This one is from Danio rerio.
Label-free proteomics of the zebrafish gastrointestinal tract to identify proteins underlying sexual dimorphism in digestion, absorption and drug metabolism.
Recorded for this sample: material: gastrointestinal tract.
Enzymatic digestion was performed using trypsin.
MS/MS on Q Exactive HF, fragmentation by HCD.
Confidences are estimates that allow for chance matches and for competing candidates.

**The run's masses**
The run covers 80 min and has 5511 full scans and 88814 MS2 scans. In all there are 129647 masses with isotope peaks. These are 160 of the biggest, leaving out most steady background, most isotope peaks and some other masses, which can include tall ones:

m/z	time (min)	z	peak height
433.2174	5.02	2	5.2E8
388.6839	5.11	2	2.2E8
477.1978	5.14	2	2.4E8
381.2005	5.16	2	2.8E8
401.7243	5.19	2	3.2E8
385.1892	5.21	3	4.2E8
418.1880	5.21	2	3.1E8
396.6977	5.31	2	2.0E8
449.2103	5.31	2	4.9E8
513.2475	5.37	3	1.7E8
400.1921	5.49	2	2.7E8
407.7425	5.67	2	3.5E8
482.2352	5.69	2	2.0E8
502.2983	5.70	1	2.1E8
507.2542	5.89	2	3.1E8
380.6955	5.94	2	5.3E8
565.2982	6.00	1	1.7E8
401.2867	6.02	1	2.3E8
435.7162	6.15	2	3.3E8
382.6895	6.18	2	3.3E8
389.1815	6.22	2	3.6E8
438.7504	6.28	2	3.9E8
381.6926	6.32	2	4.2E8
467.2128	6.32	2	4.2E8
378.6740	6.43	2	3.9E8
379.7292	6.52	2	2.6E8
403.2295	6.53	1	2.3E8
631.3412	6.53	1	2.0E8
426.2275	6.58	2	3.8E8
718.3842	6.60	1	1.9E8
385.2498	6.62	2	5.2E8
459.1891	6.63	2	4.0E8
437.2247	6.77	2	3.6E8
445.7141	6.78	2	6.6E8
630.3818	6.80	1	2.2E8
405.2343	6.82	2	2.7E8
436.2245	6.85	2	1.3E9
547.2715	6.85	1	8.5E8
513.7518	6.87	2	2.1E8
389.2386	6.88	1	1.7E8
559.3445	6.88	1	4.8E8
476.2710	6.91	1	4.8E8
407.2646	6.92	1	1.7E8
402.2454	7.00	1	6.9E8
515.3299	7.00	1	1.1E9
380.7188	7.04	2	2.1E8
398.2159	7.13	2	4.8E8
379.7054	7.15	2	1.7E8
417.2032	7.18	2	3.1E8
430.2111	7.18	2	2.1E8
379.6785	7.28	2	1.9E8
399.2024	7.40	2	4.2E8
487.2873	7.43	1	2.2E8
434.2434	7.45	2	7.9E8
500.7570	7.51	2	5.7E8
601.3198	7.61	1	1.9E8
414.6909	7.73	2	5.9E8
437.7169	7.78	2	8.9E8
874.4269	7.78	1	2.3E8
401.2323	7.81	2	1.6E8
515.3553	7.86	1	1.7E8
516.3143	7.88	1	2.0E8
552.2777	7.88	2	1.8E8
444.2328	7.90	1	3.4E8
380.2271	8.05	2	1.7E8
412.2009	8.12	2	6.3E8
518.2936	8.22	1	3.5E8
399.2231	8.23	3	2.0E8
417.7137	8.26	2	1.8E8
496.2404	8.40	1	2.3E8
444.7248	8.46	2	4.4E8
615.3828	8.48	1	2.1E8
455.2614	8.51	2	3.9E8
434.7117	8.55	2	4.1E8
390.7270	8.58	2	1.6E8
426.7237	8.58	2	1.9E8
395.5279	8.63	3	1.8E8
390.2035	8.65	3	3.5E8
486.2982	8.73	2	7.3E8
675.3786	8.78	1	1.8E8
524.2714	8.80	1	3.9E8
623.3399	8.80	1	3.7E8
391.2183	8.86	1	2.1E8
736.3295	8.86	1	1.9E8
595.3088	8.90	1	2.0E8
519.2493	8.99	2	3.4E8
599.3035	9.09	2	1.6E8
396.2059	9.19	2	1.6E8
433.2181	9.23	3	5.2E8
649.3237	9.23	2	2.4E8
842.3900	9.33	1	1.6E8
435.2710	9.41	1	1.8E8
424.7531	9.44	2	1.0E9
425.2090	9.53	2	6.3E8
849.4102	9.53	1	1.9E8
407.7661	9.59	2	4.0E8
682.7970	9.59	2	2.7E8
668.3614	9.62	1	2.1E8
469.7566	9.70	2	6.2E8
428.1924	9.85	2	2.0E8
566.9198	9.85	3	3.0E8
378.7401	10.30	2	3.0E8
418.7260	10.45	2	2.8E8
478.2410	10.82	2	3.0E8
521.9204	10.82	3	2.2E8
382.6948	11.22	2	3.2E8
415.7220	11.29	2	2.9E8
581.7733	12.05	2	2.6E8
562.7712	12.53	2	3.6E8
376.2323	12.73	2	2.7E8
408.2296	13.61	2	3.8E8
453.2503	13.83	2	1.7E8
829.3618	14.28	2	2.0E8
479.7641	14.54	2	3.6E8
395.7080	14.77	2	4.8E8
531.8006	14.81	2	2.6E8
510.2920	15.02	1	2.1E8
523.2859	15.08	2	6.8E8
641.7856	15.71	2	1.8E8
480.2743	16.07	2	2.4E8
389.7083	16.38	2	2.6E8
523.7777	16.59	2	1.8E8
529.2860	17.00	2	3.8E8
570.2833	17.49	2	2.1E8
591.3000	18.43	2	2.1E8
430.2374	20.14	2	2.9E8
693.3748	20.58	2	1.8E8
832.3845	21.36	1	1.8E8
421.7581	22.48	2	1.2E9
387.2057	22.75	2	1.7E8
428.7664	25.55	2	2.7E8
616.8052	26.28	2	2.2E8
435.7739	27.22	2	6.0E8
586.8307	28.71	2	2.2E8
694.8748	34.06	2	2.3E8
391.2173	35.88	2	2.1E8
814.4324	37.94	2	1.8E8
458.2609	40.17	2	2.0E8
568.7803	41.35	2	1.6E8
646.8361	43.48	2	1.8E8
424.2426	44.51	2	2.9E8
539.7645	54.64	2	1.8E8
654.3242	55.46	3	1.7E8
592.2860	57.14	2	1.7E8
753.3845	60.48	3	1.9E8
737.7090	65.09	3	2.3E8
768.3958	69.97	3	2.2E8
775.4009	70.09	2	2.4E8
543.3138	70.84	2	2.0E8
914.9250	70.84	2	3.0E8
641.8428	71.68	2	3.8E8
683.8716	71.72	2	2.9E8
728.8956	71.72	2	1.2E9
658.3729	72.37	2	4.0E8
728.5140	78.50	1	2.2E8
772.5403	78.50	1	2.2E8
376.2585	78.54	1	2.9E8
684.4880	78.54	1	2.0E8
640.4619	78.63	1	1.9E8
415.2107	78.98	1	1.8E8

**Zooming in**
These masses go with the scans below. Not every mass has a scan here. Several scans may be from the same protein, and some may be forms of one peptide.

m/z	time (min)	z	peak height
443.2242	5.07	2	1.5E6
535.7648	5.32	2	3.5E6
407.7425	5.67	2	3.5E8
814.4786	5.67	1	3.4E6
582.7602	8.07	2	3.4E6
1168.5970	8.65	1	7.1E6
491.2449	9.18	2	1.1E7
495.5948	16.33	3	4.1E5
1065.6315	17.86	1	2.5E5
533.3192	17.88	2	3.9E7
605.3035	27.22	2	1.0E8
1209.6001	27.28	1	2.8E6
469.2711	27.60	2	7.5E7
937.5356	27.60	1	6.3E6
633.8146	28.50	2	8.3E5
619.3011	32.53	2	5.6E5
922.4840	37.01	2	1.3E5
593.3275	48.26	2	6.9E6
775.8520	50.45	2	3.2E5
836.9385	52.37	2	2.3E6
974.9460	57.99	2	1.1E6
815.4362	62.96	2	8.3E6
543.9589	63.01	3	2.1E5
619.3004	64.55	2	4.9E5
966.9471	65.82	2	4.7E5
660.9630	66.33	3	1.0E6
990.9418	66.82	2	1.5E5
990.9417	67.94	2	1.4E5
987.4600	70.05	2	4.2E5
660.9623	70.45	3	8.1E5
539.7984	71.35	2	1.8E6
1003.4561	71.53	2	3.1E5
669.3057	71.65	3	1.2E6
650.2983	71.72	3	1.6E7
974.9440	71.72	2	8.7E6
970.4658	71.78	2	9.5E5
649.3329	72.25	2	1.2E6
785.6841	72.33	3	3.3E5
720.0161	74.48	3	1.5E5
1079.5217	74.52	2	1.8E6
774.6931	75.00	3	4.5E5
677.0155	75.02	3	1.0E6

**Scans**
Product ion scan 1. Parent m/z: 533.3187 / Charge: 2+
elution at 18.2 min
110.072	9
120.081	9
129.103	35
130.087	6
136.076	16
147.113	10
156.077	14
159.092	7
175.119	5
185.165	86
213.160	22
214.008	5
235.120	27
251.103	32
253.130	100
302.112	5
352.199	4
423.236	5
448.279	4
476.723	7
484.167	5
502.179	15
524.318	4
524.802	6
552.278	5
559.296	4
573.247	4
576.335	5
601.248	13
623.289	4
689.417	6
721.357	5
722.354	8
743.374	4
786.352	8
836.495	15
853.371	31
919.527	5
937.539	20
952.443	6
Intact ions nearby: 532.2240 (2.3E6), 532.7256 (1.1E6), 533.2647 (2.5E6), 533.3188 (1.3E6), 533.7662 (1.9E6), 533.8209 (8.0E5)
Fragment assignments: [(147.113, "y1 +K"), (448.279, "y4 +STI"), (576.335, "y5 +Q"), (689.417, "y6 +I"), (836.495, "y7 +F"), (937.539, "y8 +T"), (919.527, "b8"), (129.103, "y1-H2O"), (130.087, "y1-NH3"), (524.318, "precursor-H2O^2"), (524.802, "precursor-NH3^2"), (120.081, "imm F")]
Putative peptide: KTFIQSTIK
How sure: 0.99
Protein: Chitinase, acidic.3 isoform X1 (chia.3, A0AC58GPZ0)

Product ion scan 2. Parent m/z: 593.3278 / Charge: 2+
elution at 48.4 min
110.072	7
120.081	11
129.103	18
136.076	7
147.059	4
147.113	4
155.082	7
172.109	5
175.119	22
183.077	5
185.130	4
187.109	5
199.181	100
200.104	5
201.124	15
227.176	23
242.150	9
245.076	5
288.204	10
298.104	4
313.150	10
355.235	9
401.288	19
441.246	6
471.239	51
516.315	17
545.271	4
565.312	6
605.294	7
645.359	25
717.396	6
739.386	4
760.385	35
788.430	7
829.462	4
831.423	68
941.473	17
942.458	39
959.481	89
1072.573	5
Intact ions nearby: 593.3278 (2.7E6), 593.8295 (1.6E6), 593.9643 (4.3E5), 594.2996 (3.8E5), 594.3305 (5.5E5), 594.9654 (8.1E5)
Fragment assignments: [(175.119, "y1 +R"), (288.204, "y2 +L"), (401.288, "y3 +L"), (516.315, "y4 +D"), (645.359, "y5 +E"), (760.385, "y6 +D"), (831.423, "y7 +A"), (959.481, "y8 +Q"), (1072.573, "y9 +I"), (227.176, "b2 +LI"), (355.235, "b3 +Q"), (941.473, "y8-H2O"), (942.458, "y8-NH3"), (471.239, "y8-H2O^2"), (199.181, "a2"), (172.109, "int(QA-CO)"), (200.104, "int(QA)"), (242.150, "int(IQ)"), (245.076, "int(DE)")]
Putative peptide: LIQADEDLLR
How sure: 0.99
Protein: NME/NM23 nucleoside diphosphate kinase 2a isoform X1 (nme2a, A0A8M9QIK4)

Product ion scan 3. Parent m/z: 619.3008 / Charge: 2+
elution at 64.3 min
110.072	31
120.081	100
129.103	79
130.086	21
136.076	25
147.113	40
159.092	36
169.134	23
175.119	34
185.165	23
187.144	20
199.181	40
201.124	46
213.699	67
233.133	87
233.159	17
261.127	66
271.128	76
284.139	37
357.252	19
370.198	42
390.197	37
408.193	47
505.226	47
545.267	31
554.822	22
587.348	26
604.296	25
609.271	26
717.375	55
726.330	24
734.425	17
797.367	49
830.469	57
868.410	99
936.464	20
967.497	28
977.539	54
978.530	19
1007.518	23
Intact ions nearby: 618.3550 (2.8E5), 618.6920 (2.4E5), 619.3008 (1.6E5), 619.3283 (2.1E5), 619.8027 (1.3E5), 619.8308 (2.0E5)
Fragment assignments: [(147.113, "y1 +K"), (726.330, "y6"), (797.367, "y7 +A"), (868.410, "y8 +A"), (271.128, "b2 +[+27.9949]-EL"), (370.198, "b3 +V"), (129.103, "y1-H2O"), (130.086, "y1-NH3"), (136.076, "imm Y")]
Putative peptide: [+27.9949]-ELVAAYEAESK
How sure: 0.90
Protein: Chitinase, acidic.3 isoform X1 (chia.3, A0AC58GPZ0)

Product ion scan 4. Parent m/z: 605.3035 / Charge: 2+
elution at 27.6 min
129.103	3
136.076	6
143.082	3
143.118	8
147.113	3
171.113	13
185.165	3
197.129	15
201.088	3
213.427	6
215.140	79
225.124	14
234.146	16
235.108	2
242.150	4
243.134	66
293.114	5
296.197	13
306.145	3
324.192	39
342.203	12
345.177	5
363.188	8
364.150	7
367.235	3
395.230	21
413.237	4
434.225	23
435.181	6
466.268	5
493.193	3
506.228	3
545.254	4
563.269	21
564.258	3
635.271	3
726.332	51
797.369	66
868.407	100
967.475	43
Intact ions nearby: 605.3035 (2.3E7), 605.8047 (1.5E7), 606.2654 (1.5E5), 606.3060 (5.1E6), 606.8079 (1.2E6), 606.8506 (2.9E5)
Against scan 3, the neutral mass is about 27.99 Da lighter. Shared peaks include scan 3's y1, y6, y7 and y8. Moved by the same mass: that scan's b2 to 243.134, b3 to 342.203.
Fragment assignments: [(147.113, "y1 +K"), (234.146, "y2 +S"), (363.188, "y3 +E"), (434.225, "y4 +A"), (563.269, "y5 +E"), (726.332, "y6 +Y"), (797.369, "y7 +A"), (868.407, "y8 +A"), (967.475, "y9 +V"), (243.134, "b2 +EL"), (342.203, "b3 +V"), (413.237, "b4 +A"), (129.103, "y1-H2O"), (345.177, "y3-H2O"), (545.254, "y5-H2O"), (225.124, "b2-H2O"), (324.192, "b3-H2O"), (395.230, "b4-H2O"), (466.268, "b5-H2O"), (215.140, "a2"), (143.082, "int(AA)"), (143.118, "int(VA-CO)"), (171.113, "int(VA)"), (201.088, "int(EA)"), (235.108, "int(AY)"), (242.150, "int(VAA)"), (293.114, "int(YE)"), (306.145, "int(AAY)"), (364.150, "int(AYE)"), (493.193, "int(YEAE)"), (136.076, "imm Y")]
Putative peptide: ELVAAYEAESK
How sure: 0.99
Protein: Chitinase, acidic.3 isoform X1 (chia.3, A0AC58GPZ0)

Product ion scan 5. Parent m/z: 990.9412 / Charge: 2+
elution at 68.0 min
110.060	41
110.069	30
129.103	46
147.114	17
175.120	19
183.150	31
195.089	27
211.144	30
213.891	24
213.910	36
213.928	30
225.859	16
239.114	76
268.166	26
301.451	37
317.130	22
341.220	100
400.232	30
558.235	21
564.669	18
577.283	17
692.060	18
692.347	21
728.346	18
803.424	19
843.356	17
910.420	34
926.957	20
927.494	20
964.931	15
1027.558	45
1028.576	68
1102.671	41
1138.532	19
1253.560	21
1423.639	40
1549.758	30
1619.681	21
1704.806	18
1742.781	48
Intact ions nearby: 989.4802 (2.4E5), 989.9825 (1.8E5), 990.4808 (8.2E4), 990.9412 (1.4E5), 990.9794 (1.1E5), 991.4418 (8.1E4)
Fragment assignments: [(175.120, "y1 +R"), (400.232, "y4 +PGA"), (692.347, "y6 +EY"), (910.420, "y7 +W[+31.9898]"), (1138.532, "y9 +LD"), (1253.560, "y10 +D"), (1423.639, "y12 +GL"), (1742.781, "y15 +GFD"), (239.114, "b2 +TH"), (558.235, "b5 +GFD"), (728.346, "b7 +GL"), (843.356, "b8 +D"), (110.069, "imm H")]
Putative peptide: THGFDGLDLDW[+31.9898]EYPGAR
How sure: 0.90
Protein: Chitinase, acidic.3 isoform X1 (chia.3, A0AC58GPZ0)

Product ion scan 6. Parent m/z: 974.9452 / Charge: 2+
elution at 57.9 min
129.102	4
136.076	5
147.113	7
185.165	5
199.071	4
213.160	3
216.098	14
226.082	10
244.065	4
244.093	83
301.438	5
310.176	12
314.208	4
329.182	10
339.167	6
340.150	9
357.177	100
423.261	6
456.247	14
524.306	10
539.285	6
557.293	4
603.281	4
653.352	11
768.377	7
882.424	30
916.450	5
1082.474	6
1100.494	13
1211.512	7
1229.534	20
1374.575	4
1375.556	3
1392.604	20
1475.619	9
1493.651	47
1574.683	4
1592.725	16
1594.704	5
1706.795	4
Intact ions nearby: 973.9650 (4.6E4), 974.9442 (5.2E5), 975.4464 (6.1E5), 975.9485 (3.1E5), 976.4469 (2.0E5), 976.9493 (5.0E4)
Fragment assignments: [(147.113, "y1 +K"), (310.176, "y2 +Y"), (423.261, "y3 +L"), (524.306, "y4 +T"), (653.352, "y5 +E"), (768.377, "y6 +D"), (882.424, "y7 +N"), (1100.494, "y8 +W[+31.9898]"), (1229.534, "y9 +E"), (1392.604, "y10 +Y"), (1493.651, "y11 +T"), (1592.725, "y12 +V"), (244.093, "b2 +NE"), (357.177, "b3 +L"), (456.247, "b4 +V"), (557.293, "b5 +T"), (129.102, "y1-H2O"), (1082.474, "y8-H2O"), (1211.512, "y9-H2O"), (1374.575, "y10-H2O"), (226.082, "b2-H2O"), (339.167, "b3-H2O"), (340.150, "b3-NH3"), (539.285, "b5-H2O"), (216.098, "a2"), (329.182, "a3"), (185.165, "int(LV-CO)"), (213.160, "int(LV)"), (314.208, "int(LVT)"), (136.076, "imm Y")]
Putative peptide: NELVTYEW[+31.9898]NDETLYK
How sure: 0.90
Protein: Chitinase, acidic.3 isoform X1 (chia.3, A0AC58GPZ0)

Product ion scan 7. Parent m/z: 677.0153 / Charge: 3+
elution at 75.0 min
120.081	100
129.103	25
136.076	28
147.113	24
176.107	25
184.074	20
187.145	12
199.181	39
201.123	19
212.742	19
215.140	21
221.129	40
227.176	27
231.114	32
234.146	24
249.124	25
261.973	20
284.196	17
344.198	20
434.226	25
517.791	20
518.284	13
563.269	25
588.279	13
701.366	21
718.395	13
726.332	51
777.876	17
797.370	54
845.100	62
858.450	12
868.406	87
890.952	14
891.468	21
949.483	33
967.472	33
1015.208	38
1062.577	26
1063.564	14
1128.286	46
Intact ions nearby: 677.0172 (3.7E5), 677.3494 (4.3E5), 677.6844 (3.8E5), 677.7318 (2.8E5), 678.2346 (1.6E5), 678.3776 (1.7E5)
Fragment assignments: [(147.113, "y1 +K"), (234.146, "y2 +S"), (434.226, "y4 +AE"), (563.269, "y5 +E"), (726.332, "y6 +Y"), (797.370, "y7 +A"), (868.406, "y8 +A"), (967.472, "y9 +V"), (777.876, "y13^2"), (249.124, "b2 +FT"), (949.483, "b7"), (1062.577, "b8 +L"), (129.103, "y1-H2O"), (231.114, "b2-H2O"), (344.198, "b3-H2O"), (221.129, "a2"), (187.145, "int(TL-CO)"), (199.181, "int(LL-CO)"), (215.140, "int(TL)"), (227.176, "int(LL)"), (284.196, "int(LVA)"), (588.279, "int(LC[+57.0215]K[+57.0215]E)"), (120.081, "imm F"), (136.076, "imm Y")]
Putative peptide: FTLLC[+57.0215]K[+57.0215]ELVAAYEAESK
How sure: 0.40
Other possibilities: FTLLC[+57.0215]KE[+57.0215]LVAAYEAESK - 0.35; anything else - 0.25
The fragments leave the site open.
Protein: Chitinase, acidic.3 isoform X1 (chia.3, A0AC58GPZ0), if the peptide is right

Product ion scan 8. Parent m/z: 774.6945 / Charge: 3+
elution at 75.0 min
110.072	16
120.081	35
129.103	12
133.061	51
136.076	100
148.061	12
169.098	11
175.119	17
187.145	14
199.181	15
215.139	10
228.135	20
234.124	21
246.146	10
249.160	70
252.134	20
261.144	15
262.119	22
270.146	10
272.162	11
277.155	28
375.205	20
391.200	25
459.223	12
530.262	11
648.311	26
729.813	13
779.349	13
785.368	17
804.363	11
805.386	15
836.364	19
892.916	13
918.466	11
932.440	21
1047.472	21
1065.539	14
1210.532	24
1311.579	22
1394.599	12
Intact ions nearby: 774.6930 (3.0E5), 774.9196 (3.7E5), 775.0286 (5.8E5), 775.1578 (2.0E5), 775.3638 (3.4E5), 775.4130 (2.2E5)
Fragment assignments: [(175.119, "y1 +R"), (648.311, "y5"), (785.368, "y6 +H"), (932.440, "y7 +F"), (1047.472, "y8 +D"), (1210.532, "y9 +Y"), (1311.579, "y10 +T"), (729.813, "y11^2 +M[+15.9949]"), (779.349, "y12^2 +V"), (836.364, "y13^2 +N"), (892.916, "y14^2 +I"), (277.155, "b2 +YL"), (391.200, "b3 +N"), (804.363, "y13-CH4SO^2"), (249.160, "a2"), (228.135, "int(LN)"), (234.124, "int(NF-CO)"), (262.119, "int(NF)"), (375.205, "int(LNF)"), (110.072, "imm H"), (120.081, "imm F"), (136.076, "imm Y")]
Putative peptide: YLNFINVM[+15.9949]TYDFHGTWER
How sure: 0.99
Protein: Chitinase, acidic.3 isoform X1 (chia.3, A0AC58GPZ0)

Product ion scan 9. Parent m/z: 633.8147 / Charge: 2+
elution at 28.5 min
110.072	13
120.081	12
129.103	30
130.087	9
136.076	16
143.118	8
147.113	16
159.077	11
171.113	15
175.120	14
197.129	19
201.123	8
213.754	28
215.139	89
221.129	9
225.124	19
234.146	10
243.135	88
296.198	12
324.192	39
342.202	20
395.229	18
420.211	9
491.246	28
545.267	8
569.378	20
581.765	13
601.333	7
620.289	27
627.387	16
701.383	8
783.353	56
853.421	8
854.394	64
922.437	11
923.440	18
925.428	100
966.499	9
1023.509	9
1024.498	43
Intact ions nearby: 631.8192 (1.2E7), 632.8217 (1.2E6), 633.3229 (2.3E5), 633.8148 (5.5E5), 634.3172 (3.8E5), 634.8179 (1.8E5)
Compared with scan 4, the neutral mass is about 57.02 Da heavier. Recurring here: scan 4's b2, b3, y1 and y2. Shifted by that mass: that scan's y3 to 420.211, y4 to 491.246, y5 to 620.289, y6 to 783.353, y7 to 854.394.
Fragment assignments: [(147.113, "y1 +K"), (234.146, "y2 +S"), (420.211, "y3 +E[+57.0215]"), (491.246, "y4 +A"), (620.289, "y5 +E"), (783.353, "y6 +Y"), (854.394, "y7 +A"), (925.428, "y8 +A"), (1024.498, "y9 +V"), (243.135, "b2 +EL"), (342.202, "b3 +V"), (129.103, "y1-H2O"), (130.087, "y1-NH3"), (225.124, "b2-H2O"), (324.192, "b3-H2O"), (395.229, "b4-H2O"), (215.139, "a2"), (143.118, "int(VA-CO)"), (171.113, "int(VA)"), (136.076, "imm Y")]
Putative peptide: ELVAAYEAE[+57.0215]SK
How sure: 0.90
Protein: Chitinase, acidic.3 isoform X1 (chia.3, A0AC58GPZ0)

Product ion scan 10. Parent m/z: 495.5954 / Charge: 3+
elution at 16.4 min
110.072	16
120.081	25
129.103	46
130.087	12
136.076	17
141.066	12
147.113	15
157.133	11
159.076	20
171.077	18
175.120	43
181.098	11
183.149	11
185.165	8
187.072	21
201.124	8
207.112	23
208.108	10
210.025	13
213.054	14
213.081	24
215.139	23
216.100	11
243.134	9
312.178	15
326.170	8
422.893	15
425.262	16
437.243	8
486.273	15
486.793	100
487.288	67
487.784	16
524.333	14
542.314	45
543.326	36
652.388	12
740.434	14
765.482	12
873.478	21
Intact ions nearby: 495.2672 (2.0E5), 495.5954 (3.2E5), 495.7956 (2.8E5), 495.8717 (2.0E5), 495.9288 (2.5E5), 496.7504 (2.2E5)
Fragment assignments: [(175.120, "y1 +R"), (543.326, "y5"), (873.478, "y8 +DSK"), (437.243, "y8^2"), (542.314, "y10^2 +PI"), (187.072, "b2 +GE"), (740.434, "y7-H2O"), (159.076, "a2"), (326.170, "int(PID)")]
Putative peptide: GETNPIDSKPGTIR
How sure: 0.85
Other possibilities: anything else - 0.15
Protein: NME/NM23 nucleoside diphosphate kinase 2a isoform X1 (nme2a, A0A8M9QIK4)

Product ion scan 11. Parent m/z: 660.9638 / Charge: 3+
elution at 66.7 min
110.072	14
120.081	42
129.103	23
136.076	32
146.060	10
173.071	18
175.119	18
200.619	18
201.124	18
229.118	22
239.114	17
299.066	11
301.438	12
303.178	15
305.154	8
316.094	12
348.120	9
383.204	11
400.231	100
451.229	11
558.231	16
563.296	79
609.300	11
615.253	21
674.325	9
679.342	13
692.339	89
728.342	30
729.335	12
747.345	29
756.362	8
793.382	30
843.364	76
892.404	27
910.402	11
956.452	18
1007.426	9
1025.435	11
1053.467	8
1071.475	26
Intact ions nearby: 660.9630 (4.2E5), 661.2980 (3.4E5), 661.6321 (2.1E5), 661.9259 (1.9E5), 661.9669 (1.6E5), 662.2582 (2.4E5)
Same neutral mass as scan 5, at another charge. The peaks in common include scan 5's b2, b5, b7, b8, y1, y4, y6 and y7.
Fragment assignments: [(175.119, "y1 +R"), (303.178, "y3 +GA"), (400.231, "y4 +P"), (200.619, "y4^2"), (563.296, "y5 +Y"), (692.339, "y6 +E"), (910.402, "y7 +W[+31.9898]"), (1025.435, "y8 +D"), (239.114, "b2 +TH"), (558.231, "b5 +GFD"), (615.253, "b6 +G"), (728.342, "b7 +L"), (843.364, "b8 +D"), (956.452, "b9 +L"), (1071.475, "b10 +D"), (383.204, "y4-NH3"), (674.325, "y6-H2O"), (892.404, "y7-H2O"), (1007.426, "y8-H2O"), (1053.467, "b10-H2O"), (201.124, "int(LD-CO)"), (229.118, "int(LD)"), (348.120, "int(W[+31.9898]E)"), (110.072, "imm H"), (120.081, "imm F"), (136.076, "imm Y")]
Putative peptide: THGFDGLDLDW[+31.9898]EYPGAR
How sure: 0.90
Protein: Chitinase, acidic.3 isoform X1 (chia.3, A0AC58GPZ0)

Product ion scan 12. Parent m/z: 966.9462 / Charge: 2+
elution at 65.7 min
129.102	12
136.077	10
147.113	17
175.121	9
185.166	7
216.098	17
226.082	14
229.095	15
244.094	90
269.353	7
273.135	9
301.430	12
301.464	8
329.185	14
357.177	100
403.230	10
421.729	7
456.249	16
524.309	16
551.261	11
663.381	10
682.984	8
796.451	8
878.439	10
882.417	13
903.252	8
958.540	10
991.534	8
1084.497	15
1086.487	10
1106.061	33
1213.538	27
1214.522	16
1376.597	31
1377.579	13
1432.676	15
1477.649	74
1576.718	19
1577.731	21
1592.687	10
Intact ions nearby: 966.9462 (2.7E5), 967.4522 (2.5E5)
Against scan 6, this peptide measures about 16.00 Da lighter. The peaks in common include scan 6's b2, b3, b4, y1, y4 and y7. Shifted by that mass: that scan's y8 to 1084.497, y9 to 1213.538, y10 to 1376.597, y11 to 1477.649, y12 to 1576.718.
Fragment assignments: [(147.113, "y1 +K"), (524.309, "y4 +TLY"), (882.417, "y7 +NDE"), (1084.497, "y8 +W[+15.9949]"), (1213.538, "y9 +E"), (1376.597, "y10 +Y"), (1477.649, "y11 +T"), (1576.718, "y12 +V"), (244.094, "b2 +NE"), (357.177, "b3 +L"), (456.249, "b4 +V"), (129.102, "y1-H2O"), (226.082, "b2-H2O"), (216.098, "a2"), (329.185, "a3"), (136.077, "imm Y"), (1577.731, "y12 iso1")]
Putative peptide: NELVTYEW[+15.9949]NDETLYK
How sure: 0.90
Protein: Chitinase, acidic.3 isoform X1 (chia.3, A0AC58GPZ0)

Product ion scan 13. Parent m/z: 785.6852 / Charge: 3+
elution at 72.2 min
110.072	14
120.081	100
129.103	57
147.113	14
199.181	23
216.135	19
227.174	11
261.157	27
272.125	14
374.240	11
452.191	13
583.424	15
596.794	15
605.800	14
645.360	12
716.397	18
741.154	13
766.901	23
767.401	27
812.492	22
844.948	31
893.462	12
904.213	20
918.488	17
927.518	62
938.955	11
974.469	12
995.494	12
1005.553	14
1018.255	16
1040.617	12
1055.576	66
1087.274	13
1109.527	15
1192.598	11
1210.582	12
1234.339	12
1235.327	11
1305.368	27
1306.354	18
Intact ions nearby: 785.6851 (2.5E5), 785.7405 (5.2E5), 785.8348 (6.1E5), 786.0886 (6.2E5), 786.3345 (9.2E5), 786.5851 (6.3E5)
Fragment assignments: [(147.113, "y1 +K"), (374.240, "y4 +GIG"), (1005.553, "y9"), (938.955, "y15^2"), (974.469, "y16^2 +A"), (129.103, "y1-H2O"), (120.081, "imm F")]
Putative peptide: MEM[+15.9949]AC[+57.0215]YFTNWSQYRPGIGK
How sure: 0.45
Other possibilities: M[+15.9949]EMAC[+57.0215]YFTNWSQYRPGIGK - 0.35; anything else - 0.20
The fragments leave the site open.
Protein: Chitinase, acidic.3 isoform X1 (chia.3, A0AC58GPZ0), if the peptide is right

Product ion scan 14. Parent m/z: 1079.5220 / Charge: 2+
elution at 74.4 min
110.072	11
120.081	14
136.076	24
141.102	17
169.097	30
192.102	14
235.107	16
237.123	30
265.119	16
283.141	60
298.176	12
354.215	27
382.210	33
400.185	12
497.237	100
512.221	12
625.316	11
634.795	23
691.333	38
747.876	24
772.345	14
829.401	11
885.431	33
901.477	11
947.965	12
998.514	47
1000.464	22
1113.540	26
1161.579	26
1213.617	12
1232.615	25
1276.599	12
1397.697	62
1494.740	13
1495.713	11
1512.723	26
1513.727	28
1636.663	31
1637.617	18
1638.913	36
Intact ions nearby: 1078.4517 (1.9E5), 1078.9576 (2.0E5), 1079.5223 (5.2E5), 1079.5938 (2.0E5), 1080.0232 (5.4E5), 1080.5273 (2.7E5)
Fragment assignments: [(237.123, "y2 +AF"), (400.185, "y3 +Y"), (1397.697, "y11"), (1512.723, "y12 +D"), (265.119, "b2 +YT"), (110.072, "imm H"), (120.081, "imm F"), (136.076, "imm Y"), (1513.727, "y12 iso1")]
Putative peptide: YTPANVDPYLC[+57.0215]THLIYAF
How sure: 0.85
Other possibilities: anything else - 0.15
Protein: Chitinase, acidic.3 isoform X1 (chia.3, A0AC58GPZ0)

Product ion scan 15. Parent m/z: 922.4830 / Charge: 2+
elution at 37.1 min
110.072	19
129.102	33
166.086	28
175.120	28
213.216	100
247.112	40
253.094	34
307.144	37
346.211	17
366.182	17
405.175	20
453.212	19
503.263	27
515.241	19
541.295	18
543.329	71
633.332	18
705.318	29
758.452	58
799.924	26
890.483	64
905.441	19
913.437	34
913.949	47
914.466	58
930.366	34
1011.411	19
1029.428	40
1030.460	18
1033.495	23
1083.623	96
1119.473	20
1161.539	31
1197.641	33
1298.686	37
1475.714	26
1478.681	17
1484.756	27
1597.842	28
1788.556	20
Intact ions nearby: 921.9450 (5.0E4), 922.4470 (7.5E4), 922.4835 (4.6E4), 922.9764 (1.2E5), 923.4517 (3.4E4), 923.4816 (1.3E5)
Fragment assignments: [(175.120, "y1 +R"), (543.329, "y5"), (758.452, "y7 +SK"), (1083.623, "y10 +PID"), (1197.641, "y11 +N"), (1298.686, "y12 +T"), (1484.756, "y14 +GE"), (1597.842, "y15 +L"), (247.112, "b2 +VM[+15.9949]"), (890.483, "precursor-CH4SO^2"), (541.295, "int(PIDSK)")]
Putative peptide: VM[+15.9949]LGETNPIDSKPGTIR
How sure: 0.99
Protein: NME/NM23 nucleoside diphosphate kinase 2a isoform X1 (nme2a, A0A8M9QIK4)

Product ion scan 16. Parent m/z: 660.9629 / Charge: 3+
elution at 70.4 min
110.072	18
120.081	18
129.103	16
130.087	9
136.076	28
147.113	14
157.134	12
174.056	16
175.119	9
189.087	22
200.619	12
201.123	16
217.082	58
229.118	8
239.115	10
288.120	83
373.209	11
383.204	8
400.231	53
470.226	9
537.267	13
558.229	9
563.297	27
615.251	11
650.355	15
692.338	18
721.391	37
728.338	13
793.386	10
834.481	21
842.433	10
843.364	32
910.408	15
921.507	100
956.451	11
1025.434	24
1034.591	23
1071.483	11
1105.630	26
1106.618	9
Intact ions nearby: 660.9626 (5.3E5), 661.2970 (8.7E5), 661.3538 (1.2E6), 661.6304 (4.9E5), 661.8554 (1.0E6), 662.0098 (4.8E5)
Same neutral mass as scan 5, in a different charge state, but 2 min later. The peaks in common include scan 5's b2, b5, b7, b8, y1, y4, y6 and y7.
Fragment assignments: [(175.119, "y1 +R"), (400.231, "y4 +PGA"), (200.619, "y4^2"), (563.297, "y5 +Y"), (692.338, "y6 +E"), (910.408, "y7 +W[+31.9898]"), (1025.434, "y8 +D"), (239.115, "b2 +TH"), (558.229, "b5 +GFD"), (615.251, "b6 +G"), (728.338, "b7 +L"), (843.364, "b8 +D"), (956.451, "b9 +L"), (1071.483, "b10 +D"), (383.204, "y4-NH3"), (110.072, "imm H"), (120.081, "imm F"), (136.076, "imm Y")]
Putative peptide: THGFDGLDLDW[+31.9898]EYPGAR
How sure: 0.90
Protein: Chitinase, acidic.3 isoform X1 (chia.3, A0AC58GPZ0)

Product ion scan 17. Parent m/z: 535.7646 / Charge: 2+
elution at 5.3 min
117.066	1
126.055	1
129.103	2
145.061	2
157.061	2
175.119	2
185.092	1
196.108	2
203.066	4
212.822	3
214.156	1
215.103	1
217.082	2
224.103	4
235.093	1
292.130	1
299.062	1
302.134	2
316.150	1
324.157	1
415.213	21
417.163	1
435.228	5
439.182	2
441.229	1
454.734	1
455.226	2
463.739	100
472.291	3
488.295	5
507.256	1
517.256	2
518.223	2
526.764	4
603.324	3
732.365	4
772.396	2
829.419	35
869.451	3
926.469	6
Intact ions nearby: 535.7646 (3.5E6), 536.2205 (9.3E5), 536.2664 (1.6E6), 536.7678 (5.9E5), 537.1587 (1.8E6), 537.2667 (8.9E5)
Fragment assignments: [(175.119, "y1 +R"), (488.295, "y3 +K[+57.0215]Q"), (603.324, "y4 +D"), (732.365, "y5 +E"), (829.419, "y6 +P"), (415.213, "y6^2"), (926.469, "y7 +P"), (463.739, "y7^2"), (507.256, "y8^2 +S"), (145.061, "b2 +GS"), (454.734, "y7-H2O^2"), (455.226, "y7-NH3^2"), (224.103, "b3-H2O"), (117.066, "a2"), (526.764, "precursor-H2O^2"), (185.092, "int(SP)"), (324.157, "int(PPE)"), (439.182, "int(PPED)")]
Putative peptide: GSPPEDK[+57.0215]QR
How sure: 0.70
Other possibilities: anything else - 0.30
Protein: Chitinase, acidic.3 isoform X1 (chia.3, A0AC58GPZ0), if the peptide is right

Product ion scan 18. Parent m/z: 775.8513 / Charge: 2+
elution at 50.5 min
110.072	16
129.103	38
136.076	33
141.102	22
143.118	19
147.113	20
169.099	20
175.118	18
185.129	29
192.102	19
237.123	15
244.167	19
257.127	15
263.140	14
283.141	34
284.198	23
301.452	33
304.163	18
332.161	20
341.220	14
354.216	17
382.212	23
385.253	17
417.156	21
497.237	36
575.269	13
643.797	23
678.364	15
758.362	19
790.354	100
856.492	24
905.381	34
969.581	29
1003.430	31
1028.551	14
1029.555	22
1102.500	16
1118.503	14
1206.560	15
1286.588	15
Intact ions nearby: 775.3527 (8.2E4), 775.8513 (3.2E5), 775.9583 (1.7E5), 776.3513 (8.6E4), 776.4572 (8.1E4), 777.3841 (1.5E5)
Fragment assignments: [(257.127, "y2 +TH"), (417.156, "y3 +C[+57.0215]"), (790.354, "y6 +PYL"), (905.381, "y7 +D"), (1118.503, "y9 +NV"), (1286.588, "y11 +PA"), (643.797, "y11^2"), (237.123, "a2"), (283.141, "int(PAN)"), (382.212, "int(PANV)"), (497.237, "int(PANVD)"), (110.072, "imm H"), (136.076, "imm Y")]
Putative peptide: YTPANVDPYLC[+57.0215]TH
How sure: 0.99
Protein: Chitinase, acidic.3 isoform X1 (chia.3, A0AC58GPZ0)

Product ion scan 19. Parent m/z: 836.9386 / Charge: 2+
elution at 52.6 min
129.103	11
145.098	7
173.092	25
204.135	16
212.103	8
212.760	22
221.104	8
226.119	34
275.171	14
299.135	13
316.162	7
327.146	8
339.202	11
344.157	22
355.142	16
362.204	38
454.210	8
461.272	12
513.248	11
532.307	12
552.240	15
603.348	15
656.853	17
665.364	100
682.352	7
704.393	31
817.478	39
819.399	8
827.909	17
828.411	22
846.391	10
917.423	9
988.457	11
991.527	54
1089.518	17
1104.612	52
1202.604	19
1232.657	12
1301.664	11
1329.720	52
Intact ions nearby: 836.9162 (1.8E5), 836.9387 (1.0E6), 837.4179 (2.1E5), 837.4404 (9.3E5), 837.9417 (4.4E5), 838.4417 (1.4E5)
Fragment assignments: -
Putative peptide: unidentified

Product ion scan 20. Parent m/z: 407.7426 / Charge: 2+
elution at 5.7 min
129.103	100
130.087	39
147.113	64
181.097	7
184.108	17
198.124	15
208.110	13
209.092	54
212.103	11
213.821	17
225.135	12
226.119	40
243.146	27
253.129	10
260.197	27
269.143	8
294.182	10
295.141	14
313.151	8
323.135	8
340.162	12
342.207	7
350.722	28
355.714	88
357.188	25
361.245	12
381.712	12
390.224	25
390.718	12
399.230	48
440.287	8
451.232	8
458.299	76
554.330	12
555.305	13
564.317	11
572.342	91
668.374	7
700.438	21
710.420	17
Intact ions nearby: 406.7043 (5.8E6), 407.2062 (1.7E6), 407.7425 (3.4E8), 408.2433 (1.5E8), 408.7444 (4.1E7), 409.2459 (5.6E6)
Fragment assignments: [(147.113, "y1 +K"), (260.197, "y2 +L"), (361.245, "y3 +T"), (458.299, "y4 +P"), (572.342, "y5 +N"), (700.438, "y6 +K"), (350.722, "y6^2"), (243.146, "b2 +NK"), (357.188, "b3 +N"), (668.374, "b6 +PTL"), (129.103, "y1-H2O"), (130.087, "y1-NH3"), (440.287, "y4-H2O"), (554.330, "y5-H2O"), (342.207, "y6-NH3^2"), (225.135, "b2-H2O"), (226.119, "b2-NH3"), (340.162, "b3-NH3"), (269.143, "b5-H2O^2"), (399.230, "precursor-NH3^2"), (184.108, "int(NP-CO)"), (212.103, "int(NP)"), (295.141, "int(NPT-H2O)"), (313.151, "int(NPT)")]
Putative peptide: NKNPTLK
How sure: 0.98
Protein: Chitinase, acidic.3 isoform X1 (chia.3, A0AC58GPZ0)

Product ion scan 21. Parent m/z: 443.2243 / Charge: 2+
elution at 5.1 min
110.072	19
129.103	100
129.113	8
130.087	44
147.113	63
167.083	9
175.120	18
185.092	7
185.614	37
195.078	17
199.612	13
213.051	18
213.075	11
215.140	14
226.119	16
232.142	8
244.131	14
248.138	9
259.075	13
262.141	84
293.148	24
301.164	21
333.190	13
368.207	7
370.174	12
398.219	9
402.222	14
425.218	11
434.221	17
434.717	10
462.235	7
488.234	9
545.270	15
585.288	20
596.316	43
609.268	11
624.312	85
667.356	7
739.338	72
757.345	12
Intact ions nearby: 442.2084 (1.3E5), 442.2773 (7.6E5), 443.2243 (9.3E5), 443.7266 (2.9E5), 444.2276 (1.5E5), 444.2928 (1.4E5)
Fragment assignments: [(147.113, "y1 +K"), (262.141, "y2 +D"), (488.234, "y4 +PE"), (585.288, "y5 +P"), (293.148, "y5^2"), (301.164, "b3 +RGS"), (398.219, "b4 +P"), (199.612, "b4^2"), (248.138, "b5^2 +P"), (624.312, "b6 +E"), (739.338, "b7 +D"), (370.174, "b7^2"), (129.103, "y1-H2O"), (130.087, "y1-NH3"), (244.131, "y2-H2O"), (129.113, "a1"), (596.316, "a6"), (434.221, "precursor-H2O^2"), (434.717, "precursor-NH3^2"), (167.083, "int(SP-H2O)"), (185.092, "int(SP)")]
Putative peptide: RGSPPEDK
How sure: 0.95
Protein: Chitinase, acidic.3 isoform X1 (chia.3, A0AC58GPZ0)

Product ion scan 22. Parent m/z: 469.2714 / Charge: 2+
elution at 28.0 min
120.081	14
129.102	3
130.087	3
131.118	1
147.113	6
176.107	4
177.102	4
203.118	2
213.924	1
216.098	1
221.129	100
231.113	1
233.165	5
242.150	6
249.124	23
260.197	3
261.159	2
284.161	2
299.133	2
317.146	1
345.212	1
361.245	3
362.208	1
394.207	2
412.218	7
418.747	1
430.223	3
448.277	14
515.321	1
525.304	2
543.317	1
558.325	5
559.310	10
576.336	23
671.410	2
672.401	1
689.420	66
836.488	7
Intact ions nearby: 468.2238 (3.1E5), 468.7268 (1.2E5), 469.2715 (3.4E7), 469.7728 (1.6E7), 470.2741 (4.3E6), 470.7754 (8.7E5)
Relative to scan 1, the neutral mass is about 128.09 Da lighter. Shared peaks include scan 1's y1, y4, y5, y6 and y7.
Fragment assignments: [(147.113, "y1 +K"), (260.197, "y2 +I"), (361.245, "y3 +T"), (448.277, "y4 +S"), (576.336, "y5 +Q"), (689.420, "y6 +I"), (345.212, "y6^2"), (836.488, "y7 +F"), (418.747, "y7^2"), (249.124, "b2 +TF"), (362.208, "b3 +I"), (129.102, "y1-H2O"), (130.087, "y1-NH3"), (558.325, "y5-H2O"), (559.310, "y5-NH3"), (671.410, "y6-H2O"), (231.113, "b2-H2O"), (221.129, "a2"), (216.098, "int(QS)"), (233.165, "int(FI-CO)"), (242.150, "int(IQ)"), (261.159, "int(FI)"), (299.133, "int(QST-H2O)"), (317.146, "int(QST)"), (120.081, "imm F")]
Putative peptide: TFIQSTIK
How sure: 0.99
Protein: Chitinase, acidic.3 isoform X1 (chia.3, A0AC58GPZ0)

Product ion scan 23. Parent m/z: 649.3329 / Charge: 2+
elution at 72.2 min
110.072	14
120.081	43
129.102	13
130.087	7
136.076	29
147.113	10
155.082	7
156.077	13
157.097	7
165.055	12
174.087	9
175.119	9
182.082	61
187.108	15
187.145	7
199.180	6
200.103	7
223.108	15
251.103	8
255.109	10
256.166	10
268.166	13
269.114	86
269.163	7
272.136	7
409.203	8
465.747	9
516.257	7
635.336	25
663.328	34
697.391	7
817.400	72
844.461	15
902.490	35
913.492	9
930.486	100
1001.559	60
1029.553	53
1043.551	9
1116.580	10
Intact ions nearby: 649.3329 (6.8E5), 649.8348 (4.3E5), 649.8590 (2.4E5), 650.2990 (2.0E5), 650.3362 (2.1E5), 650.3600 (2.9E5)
Fragment assignments: [(182.082, "y1 +Y"), (269.114, "y2 +S"), (635.336, "y6"), (272.136, "b2 +DR"), (516.257, "b4 +PF"), (663.328, "b5 +F"), (817.400, "b7 +PG"), (409.203, "b7^2"), (930.486, "b8 +L"), (465.747, "b8^2"), (1029.553, "b9 +V"), (1116.580, "b10 +S"), (251.103, "y2-H2O"), (255.109, "b2-NH3"), (902.490, "a8"), (1001.559, "a9"), (155.082, "int(PG)"), (187.108, "int(VS)"), (268.166, "int(PGL)"), (120.081, "imm F"), (136.076, "imm Y")]
Putative peptide: DRPFFPGLVSY
How sure: 0.99
Protein: NME/NM23 nucleoside diphosphate kinase 2a isoform X1 (nme2a, A0A8M9QIK4)

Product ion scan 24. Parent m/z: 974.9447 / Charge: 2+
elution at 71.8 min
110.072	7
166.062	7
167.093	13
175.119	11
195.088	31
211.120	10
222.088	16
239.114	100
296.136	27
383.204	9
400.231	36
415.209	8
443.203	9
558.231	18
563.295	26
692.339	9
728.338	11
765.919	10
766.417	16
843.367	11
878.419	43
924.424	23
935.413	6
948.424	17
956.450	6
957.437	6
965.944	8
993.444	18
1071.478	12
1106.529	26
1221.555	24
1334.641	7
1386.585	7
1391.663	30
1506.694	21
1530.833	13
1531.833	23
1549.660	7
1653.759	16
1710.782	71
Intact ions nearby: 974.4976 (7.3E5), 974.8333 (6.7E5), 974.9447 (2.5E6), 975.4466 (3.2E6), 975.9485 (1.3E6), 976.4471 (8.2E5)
Compared with scan 16, the neutral mass is about 31.99 Da lighter. Shared peaks include scan 16's b7, b8, b9, b10, y1, y4, y5 and y6. Shifted by that mass: that scan's y7 to 878.419, y8 to 993.444.
Fragment assignments: [(175.119, "y1 +R"), (400.231, "y4 +PGA"), (563.295, "y5 +Y"), (692.339, "y6 +E"), (878.419, "y7 +W"), (993.444, "y8 +D"), (1106.529, "y9 +L"), (1221.555, "y10 +D"), (1334.641, "y11 +L"), (1391.663, "y12 +G"), (1506.694, "y13 +D"), (1653.759, "y14 +F"), (1710.782, "y15 +G"), (924.424, "y16^2 +H"), (239.114, "b2 +TH"), (296.136, "b3 +G"), (443.203, "b4 +F"), (558.231, "b5 +D"), (728.338, "b7 +GL"), (843.367, "b8 +D"), (956.450, "b9 +L"), (1071.478, "b10 +D"), (1549.660, "b13 +WEY"), (383.204, "y4-NH3"), (211.120, "a2"), (415.209, "a4"), (965.944, "precursor-H2O^2"), (167.093, "int(HG-CO)"), (195.088, "int(HG)"), (110.072, "imm H")]
Putative peptide: THGFDGLDLDWEYPGAR
How sure: 0.99
Protein: Chitinase, acidic.3 isoform X1 (chia.3, A0AC58GPZ0)

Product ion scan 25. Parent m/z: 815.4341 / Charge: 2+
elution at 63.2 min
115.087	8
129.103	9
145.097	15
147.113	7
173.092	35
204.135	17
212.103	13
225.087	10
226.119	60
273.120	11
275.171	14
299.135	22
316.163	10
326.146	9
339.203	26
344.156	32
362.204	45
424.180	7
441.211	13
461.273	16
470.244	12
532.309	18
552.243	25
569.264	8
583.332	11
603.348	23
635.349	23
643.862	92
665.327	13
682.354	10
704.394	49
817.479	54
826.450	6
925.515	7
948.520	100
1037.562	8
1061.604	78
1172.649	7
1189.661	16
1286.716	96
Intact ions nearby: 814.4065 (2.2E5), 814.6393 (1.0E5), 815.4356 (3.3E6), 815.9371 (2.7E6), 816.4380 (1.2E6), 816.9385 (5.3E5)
Fragment assignments: [(147.113, "y1 +K"), (204.135, "y2 +G"), (275.171, "y3 +A"), (362.204, "y4 +S"), (461.273, "y5 +V"), (532.309, "y6 +A"), (603.348, "y7 +A"), (704.394, "y8 +T"), (817.479, "y9 +L"), (948.520, "y10 +M"), (1061.604, "y11 +L"), (1189.661, "y12 +Q"), (1286.716, "y13 +P"), (643.862, "y13^2"), (173.092, "b2 +AT"), (344.156, "b4 +GN"), (441.211, "b5 +P"), (569.264, "b6 +Q"), (682.354, "b7 +L"), (129.103, "y1-H2O"), (635.349, "y13-NH3^2"), (212.103, "b3-H2O"), (326.146, "b4-H2O"), (424.180, "b5-NH3"), (552.243, "b6-NH3"), (665.327, "b7-NH3"), (145.097, "a2"), (316.163, "a4"), (226.119, "int(PQ)"), (273.120, "int(TGN)"), (339.203, "int(PQL)"), (470.244, "int(PQLM)"), (583.332, "int(PQLML)")]
Putative peptide: ATGNPQLMLTAAVSAGK
How sure: 0.99
Protein: Chitinase, acidic.3 isoform X1 (chia.3, A0AC58GPZ0)

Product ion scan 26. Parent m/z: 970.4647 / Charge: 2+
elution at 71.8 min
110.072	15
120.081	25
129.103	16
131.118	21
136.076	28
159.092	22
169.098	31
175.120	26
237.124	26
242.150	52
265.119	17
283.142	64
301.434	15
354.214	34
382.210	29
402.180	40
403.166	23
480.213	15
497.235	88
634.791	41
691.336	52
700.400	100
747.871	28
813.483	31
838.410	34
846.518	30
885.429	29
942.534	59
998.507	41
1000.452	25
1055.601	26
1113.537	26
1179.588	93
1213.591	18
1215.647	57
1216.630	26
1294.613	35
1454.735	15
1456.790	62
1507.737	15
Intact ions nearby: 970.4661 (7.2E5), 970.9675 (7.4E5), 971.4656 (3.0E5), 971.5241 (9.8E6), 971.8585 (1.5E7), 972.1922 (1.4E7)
Relative to scan 14, this peptide measures about 218.11 Da lighter. Shared peaks include scan 14's b2. Shifted by that mass: scan 14's y11 to 1179.588 (y9 here), y12 to 1294.613 (y10 here).
Fragment assignments: [(1179.588, "y9"), (1294.613, "y10 +D"), (1507.737, "y12 +NV"), (838.410, "y14^2 +PA"), (265.119, "b2 +YT"), (237.124, "a2"), (110.072, "imm H"), (136.076, "imm Y")]
Putative peptide: YTPANVDPYLC[+57.0215]THLIY
How sure: 0.70
Other possibilities: anything else - 0.30
Protein: Chitinase, acidic.3 isoform X1 (chia.3, A0AC58GPZ0), if the peptide is right

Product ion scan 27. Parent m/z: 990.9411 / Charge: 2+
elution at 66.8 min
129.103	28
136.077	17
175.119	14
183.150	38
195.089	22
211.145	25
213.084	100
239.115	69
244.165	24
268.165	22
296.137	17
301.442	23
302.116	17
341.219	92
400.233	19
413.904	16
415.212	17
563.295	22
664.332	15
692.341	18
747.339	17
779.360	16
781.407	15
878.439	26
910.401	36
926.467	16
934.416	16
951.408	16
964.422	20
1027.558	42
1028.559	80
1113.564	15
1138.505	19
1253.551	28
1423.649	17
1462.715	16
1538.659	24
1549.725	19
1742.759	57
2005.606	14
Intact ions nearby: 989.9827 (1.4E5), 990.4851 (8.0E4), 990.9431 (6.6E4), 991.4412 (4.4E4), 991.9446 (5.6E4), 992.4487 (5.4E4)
The same precursor as scan 5. Shared peaks include scan 5's b2, y1, y4, y6, y7, y10, y12 and y15.
Fragment assignments: [(175.119, "y1 +R"), (400.233, "y4 +PGA"), (563.295, "y5 +Y"), (692.341, "y6 +E"), (910.401, "y7 +W[+31.9898]"), (1138.505, "y9 +LD"), (1253.551, "y10 +D"), (1423.649, "y12 +GL"), (1538.659, "y13 +D"), (1742.759, "y15 +GF"), (239.115, "b2 +TH"), (296.137, "b3 +G"), (136.077, "imm Y")]
Putative peptide: THGFDGLDLDW[+31.9898]EYPGAR
How sure: 0.90
Protein: Chitinase, acidic.3 isoform X1 (chia.3, A0AC58GPZ0)

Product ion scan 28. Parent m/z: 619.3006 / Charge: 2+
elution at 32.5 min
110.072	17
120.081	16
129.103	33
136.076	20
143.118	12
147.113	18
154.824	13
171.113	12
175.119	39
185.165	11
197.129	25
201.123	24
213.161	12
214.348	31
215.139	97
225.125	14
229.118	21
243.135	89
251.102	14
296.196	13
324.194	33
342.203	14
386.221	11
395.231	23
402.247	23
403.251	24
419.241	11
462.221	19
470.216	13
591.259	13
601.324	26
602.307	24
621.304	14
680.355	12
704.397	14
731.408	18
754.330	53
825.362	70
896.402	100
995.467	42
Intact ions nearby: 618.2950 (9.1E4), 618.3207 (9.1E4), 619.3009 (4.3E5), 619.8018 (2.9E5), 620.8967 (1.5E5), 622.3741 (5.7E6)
Compared with scan 4, the neutral mass is about 27.99 Da heavier. Recurring here: that scan's b2, b3 and y1. Moved by the same mass: scan 4's y4 to 462.221, y5 to 591.259, y6 to 754.330, y7 to 825.362, y8 to 896.402.
Fragment assignments: [(147.113, "y1 +K"), (462.221, "y4 +AES[+27.9949]"), (591.259, "y5 +E"), (754.330, "y6 +Y"), (825.362, "y7 +A"), (896.402, "y8 +A"), (995.467, "y9 +V"), (243.135, "b2 +EL"), (342.203, "b3 +V"), (129.103, "y1-H2O"), (225.125, "b2-H2O"), (324.194, "b3-H2O"), (395.231, "b4-H2O"), (215.139, "a2"), (143.118, "int(VA-CO)"), (171.113, "int(VA)"), (185.165, "int(LV-CO)"), (213.161, "int(LV)"), (136.076, "imm Y")]
Putative peptide: ELVAAYEAES[+27.9949]K
How sure: 0.85
Other possibilities: anything else - 0.15
Protein: Chitinase, acidic.3 isoform X1 (chia.3, A0AC58GPZ0)

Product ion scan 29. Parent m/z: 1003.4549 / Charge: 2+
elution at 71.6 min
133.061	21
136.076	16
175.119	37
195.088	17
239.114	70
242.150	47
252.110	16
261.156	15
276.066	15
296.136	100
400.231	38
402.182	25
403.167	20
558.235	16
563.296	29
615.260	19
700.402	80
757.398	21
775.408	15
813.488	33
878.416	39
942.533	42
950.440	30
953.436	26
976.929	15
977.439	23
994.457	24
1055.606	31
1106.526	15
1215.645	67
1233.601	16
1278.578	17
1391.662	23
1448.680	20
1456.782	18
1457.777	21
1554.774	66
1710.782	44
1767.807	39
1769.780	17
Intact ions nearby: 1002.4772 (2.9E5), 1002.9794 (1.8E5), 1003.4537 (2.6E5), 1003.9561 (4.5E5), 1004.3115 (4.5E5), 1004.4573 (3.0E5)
Relative to scan 24, the neutral mass is about 57.02 Da heavier. Shared peaks include that scan's b2, b3, b5, y1, y4, y5, y7 and y9. Moved by the same mass: scan 24's y10 to 1278.578, y11 to 1391.662, y12 to 1448.680, y14 to 1710.782, y15 to 1767.807.
Fragment assignments: [(175.119, "y1 +R"), (400.231, "y4 +PGA"), (563.296, "y5 +Y"), (878.416, "y7 +WE"), (1106.526, "y9 +LD"), (1278.578, "y10 +D[+57.0215]"), (1391.662, "y11 +L"), (1448.680, "y12 +G"), (1710.782, "y14 +FD"), (1767.807, "y15 +G"), (239.114, "b2 +TH"), (296.136, "b3 +G"), (558.235, "b5 +FD"), (615.260, "b6 +G"), (994.457, "precursor-H2O^2"), (195.088, "int(HG)"), (136.076, "imm Y")]
Putative peptide: THGFDGLD[+57.0215]LDWEYPGAR
How sure: 0.75
Other possibilities: anything else - 0.25
Protein: Chitinase, acidic.3 isoform X1 (chia.3, A0AC58GPZ0), if the peptide is right

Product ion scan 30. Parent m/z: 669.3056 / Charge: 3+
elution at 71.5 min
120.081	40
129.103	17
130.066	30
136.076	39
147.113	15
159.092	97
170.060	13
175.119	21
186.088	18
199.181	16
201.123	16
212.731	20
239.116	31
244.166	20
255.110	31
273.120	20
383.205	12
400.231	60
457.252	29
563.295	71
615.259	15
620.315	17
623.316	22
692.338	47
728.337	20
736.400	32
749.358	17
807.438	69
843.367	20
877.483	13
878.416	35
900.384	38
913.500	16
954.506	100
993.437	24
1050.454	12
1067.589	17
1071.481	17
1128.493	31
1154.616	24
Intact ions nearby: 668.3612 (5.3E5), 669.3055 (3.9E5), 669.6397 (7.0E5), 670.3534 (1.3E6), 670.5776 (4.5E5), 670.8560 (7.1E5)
Fragment assignments: -
Putative peptide: unassigned

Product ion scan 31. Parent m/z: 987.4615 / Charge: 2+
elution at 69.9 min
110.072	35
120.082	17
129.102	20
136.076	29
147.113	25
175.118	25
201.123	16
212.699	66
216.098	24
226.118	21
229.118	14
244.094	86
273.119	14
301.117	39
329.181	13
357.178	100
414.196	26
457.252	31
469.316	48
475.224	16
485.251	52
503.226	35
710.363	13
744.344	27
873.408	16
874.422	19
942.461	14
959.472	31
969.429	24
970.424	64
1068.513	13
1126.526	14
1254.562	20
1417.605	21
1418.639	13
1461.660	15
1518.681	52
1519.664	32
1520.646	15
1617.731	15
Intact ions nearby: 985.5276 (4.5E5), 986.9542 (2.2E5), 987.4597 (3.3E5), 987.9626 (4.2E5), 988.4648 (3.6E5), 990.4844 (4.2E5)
Fragment assignments: [(147.113, "y1 +K"), (1068.513, "y8"), (1254.562, "y9 +E[+57.0215]"), (1417.605, "y10 +Y"), (1518.681, "y11 +T"), (1617.731, "y12 +V"), (244.094, "b2 +NE"), (357.178, "b3 +L"), (129.102, "y1-H2O"), (216.098, "a2"), (329.181, "a3"), (136.076, "imm Y")]
Putative peptide: NELVTYE[+57.0215]WNDETLYK
How sure: 0.45
Other possibilities: NELVTYEWNDE[+57.0215]TLYK - 0.25; anything else - 0.30
The fragments leave the site open.
Protein: Chitinase, acidic.3 isoform X1 (chia.3, A0AC58GPZ0), if the peptide is right

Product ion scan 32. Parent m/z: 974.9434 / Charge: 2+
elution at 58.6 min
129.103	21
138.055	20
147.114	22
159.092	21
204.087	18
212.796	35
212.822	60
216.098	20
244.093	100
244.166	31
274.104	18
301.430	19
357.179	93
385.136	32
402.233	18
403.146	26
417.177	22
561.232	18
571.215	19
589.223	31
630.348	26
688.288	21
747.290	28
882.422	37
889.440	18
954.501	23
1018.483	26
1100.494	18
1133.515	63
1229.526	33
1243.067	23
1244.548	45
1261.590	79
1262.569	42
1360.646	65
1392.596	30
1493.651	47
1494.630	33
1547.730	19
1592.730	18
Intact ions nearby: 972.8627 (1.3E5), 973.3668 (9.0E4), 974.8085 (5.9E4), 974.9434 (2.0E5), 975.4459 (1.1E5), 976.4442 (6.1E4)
Same precursor as scan 6. Recurring here: scan 6's b3, y1, y7, y8, y9, y10, y11 and y12.
Fragment assignments: [(147.114, "y1 +K"), (882.422, "y7"), (1100.494, "y8 +W[+31.9898]"), (1229.526, "y9 +E"), (1392.596, "y10 +Y"), (1493.651, "y11 +T"), (1592.730, "y12 +V"), (244.093, "b2 +NE"), (357.179, "b3 +L"), (129.103, "y1-H2O"), (688.288, "y10-NH3^2"), (216.098, "a2"), (159.092, "imm W")]
Putative peptide: NELVTYEW[+31.9898]NDETLYK
How sure: 0.90
Protein: Chitinase, acidic.3 isoform X1 (chia.3, A0AC58GPZ0)

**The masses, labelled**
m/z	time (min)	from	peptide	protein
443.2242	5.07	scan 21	RGSPPEDK	chia.3
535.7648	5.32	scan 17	GSPPEDK[+57.0215]QR (uncertain)	chia.3, if the peptide is right
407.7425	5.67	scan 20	NKNPTLK	chia.3
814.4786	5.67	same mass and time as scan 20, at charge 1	NKNPTLK	chia.3
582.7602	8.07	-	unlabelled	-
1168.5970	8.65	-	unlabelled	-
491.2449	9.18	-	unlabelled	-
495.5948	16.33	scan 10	GETNPIDSKPGTIR	nme2a
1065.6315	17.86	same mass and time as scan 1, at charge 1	KTFIQSTIK	chia.3
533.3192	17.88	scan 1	KTFIQSTIK	chia.3
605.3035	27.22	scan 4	ELVAAYEAESK	chia.3
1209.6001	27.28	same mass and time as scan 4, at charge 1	ELVAAYEAESK	chia.3
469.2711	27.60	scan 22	TFIQSTIK	chia.3
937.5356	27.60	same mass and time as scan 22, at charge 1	TFIQSTIK	chia.3
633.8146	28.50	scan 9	ELVAAYEAE[+57.0215]SK	chia.3
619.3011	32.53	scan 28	ELVAAYEAES[+27.9949]K	chia.3
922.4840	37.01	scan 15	VM[+15.9949]LGETNPIDSKPGTIR	nme2a
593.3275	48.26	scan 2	LIQADEDLLR	nme2a
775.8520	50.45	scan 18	YTPANVDPYLC[+57.0215]TH	chia.3
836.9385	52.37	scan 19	unlabelled	-
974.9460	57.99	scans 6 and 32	NELVTYEW[+31.9898]NDETLYK	chia.3
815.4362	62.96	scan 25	ATGNPQLMLTAAVSAGK	chia.3
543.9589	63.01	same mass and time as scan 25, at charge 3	ATGNPQLMLTAAVSAGK	chia.3
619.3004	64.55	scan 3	[+27.9949]-ELVAAYEAESK	chia.3
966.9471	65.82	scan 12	NELVTYEW[+15.9949]NDETLYK	chia.3
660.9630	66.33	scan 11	THGFDGLDLDW[+31.9898]EYPGAR	chia.3
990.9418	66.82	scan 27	THGFDGLDLDW[+31.9898]EYPGAR	chia.3
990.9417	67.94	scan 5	THGFDGLDLDW[+31.9898]EYPGAR	chia.3
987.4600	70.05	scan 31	NELVTYE[+57.0215]WNDETLYK (only a guess)	chia.3, if the peptide is right
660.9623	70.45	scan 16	THGFDGLDLDW[+31.9898]EYPGAR	chia.3
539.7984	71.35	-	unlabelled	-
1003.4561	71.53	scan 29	THGFDGLD[+57.0215]LDWEYPGAR (uncertain)	chia.3, if the peptide is right
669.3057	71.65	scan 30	unlabelled	-
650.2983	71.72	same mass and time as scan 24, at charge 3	THGFDGLDLDWEYPGAR	chia.3
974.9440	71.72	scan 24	THGFDGLDLDWEYPGAR	chia.3
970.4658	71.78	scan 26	YTPANVDPYLC[+57.0215]THLIY (uncertain)	chia.3, if the peptide is right
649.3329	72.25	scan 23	DRPFFPGLVSY	nme2a
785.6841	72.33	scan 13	MEM[+15.9949]AC[+57.0215]YFTNWSQYRPGIGK (only a guess)	chia.3, if the peptide is right
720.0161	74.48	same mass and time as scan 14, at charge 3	YTPANVDPYLC[+57.0215]THLIYAF	chia.3
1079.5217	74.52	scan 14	YTPANVDPYLC[+57.0215]THLIYAF	chia.3
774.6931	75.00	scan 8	YLNFINVM[+15.9949]TYDFHGTWER	chia.3
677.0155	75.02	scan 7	FTLLC[+57.0215]K[+57.0215]ELVAAYEAESK (only a guess)	chia.3, if the peptide is right

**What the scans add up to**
- Scans 1, 3, 4, 5, 6, 8, 9, 11, 12, 14, 16, 18, 20, 21, 22, 24, 25, 27, 28 and 32: 11 peptides of Chitinase, acidic.3 isoform X1 (chia.3, A0AC58GPZ0). These scans cover residues 40-57, 64-78, 85-91, 117-125, 129-152, 161-188 and 203-220 of its 471 residues. Scans 7, 13, 17, 26, 29 and 31 may belong here too.
- Scans 2, 10, 15 and 23: 4 peptides of NME/NM23 nucleoside diphosphate kinase 2a isoform X1 (nme2a, A0A8M9QIK4). These scans cover residues 66-75, 83-93 and 115-131 of its 178 residues.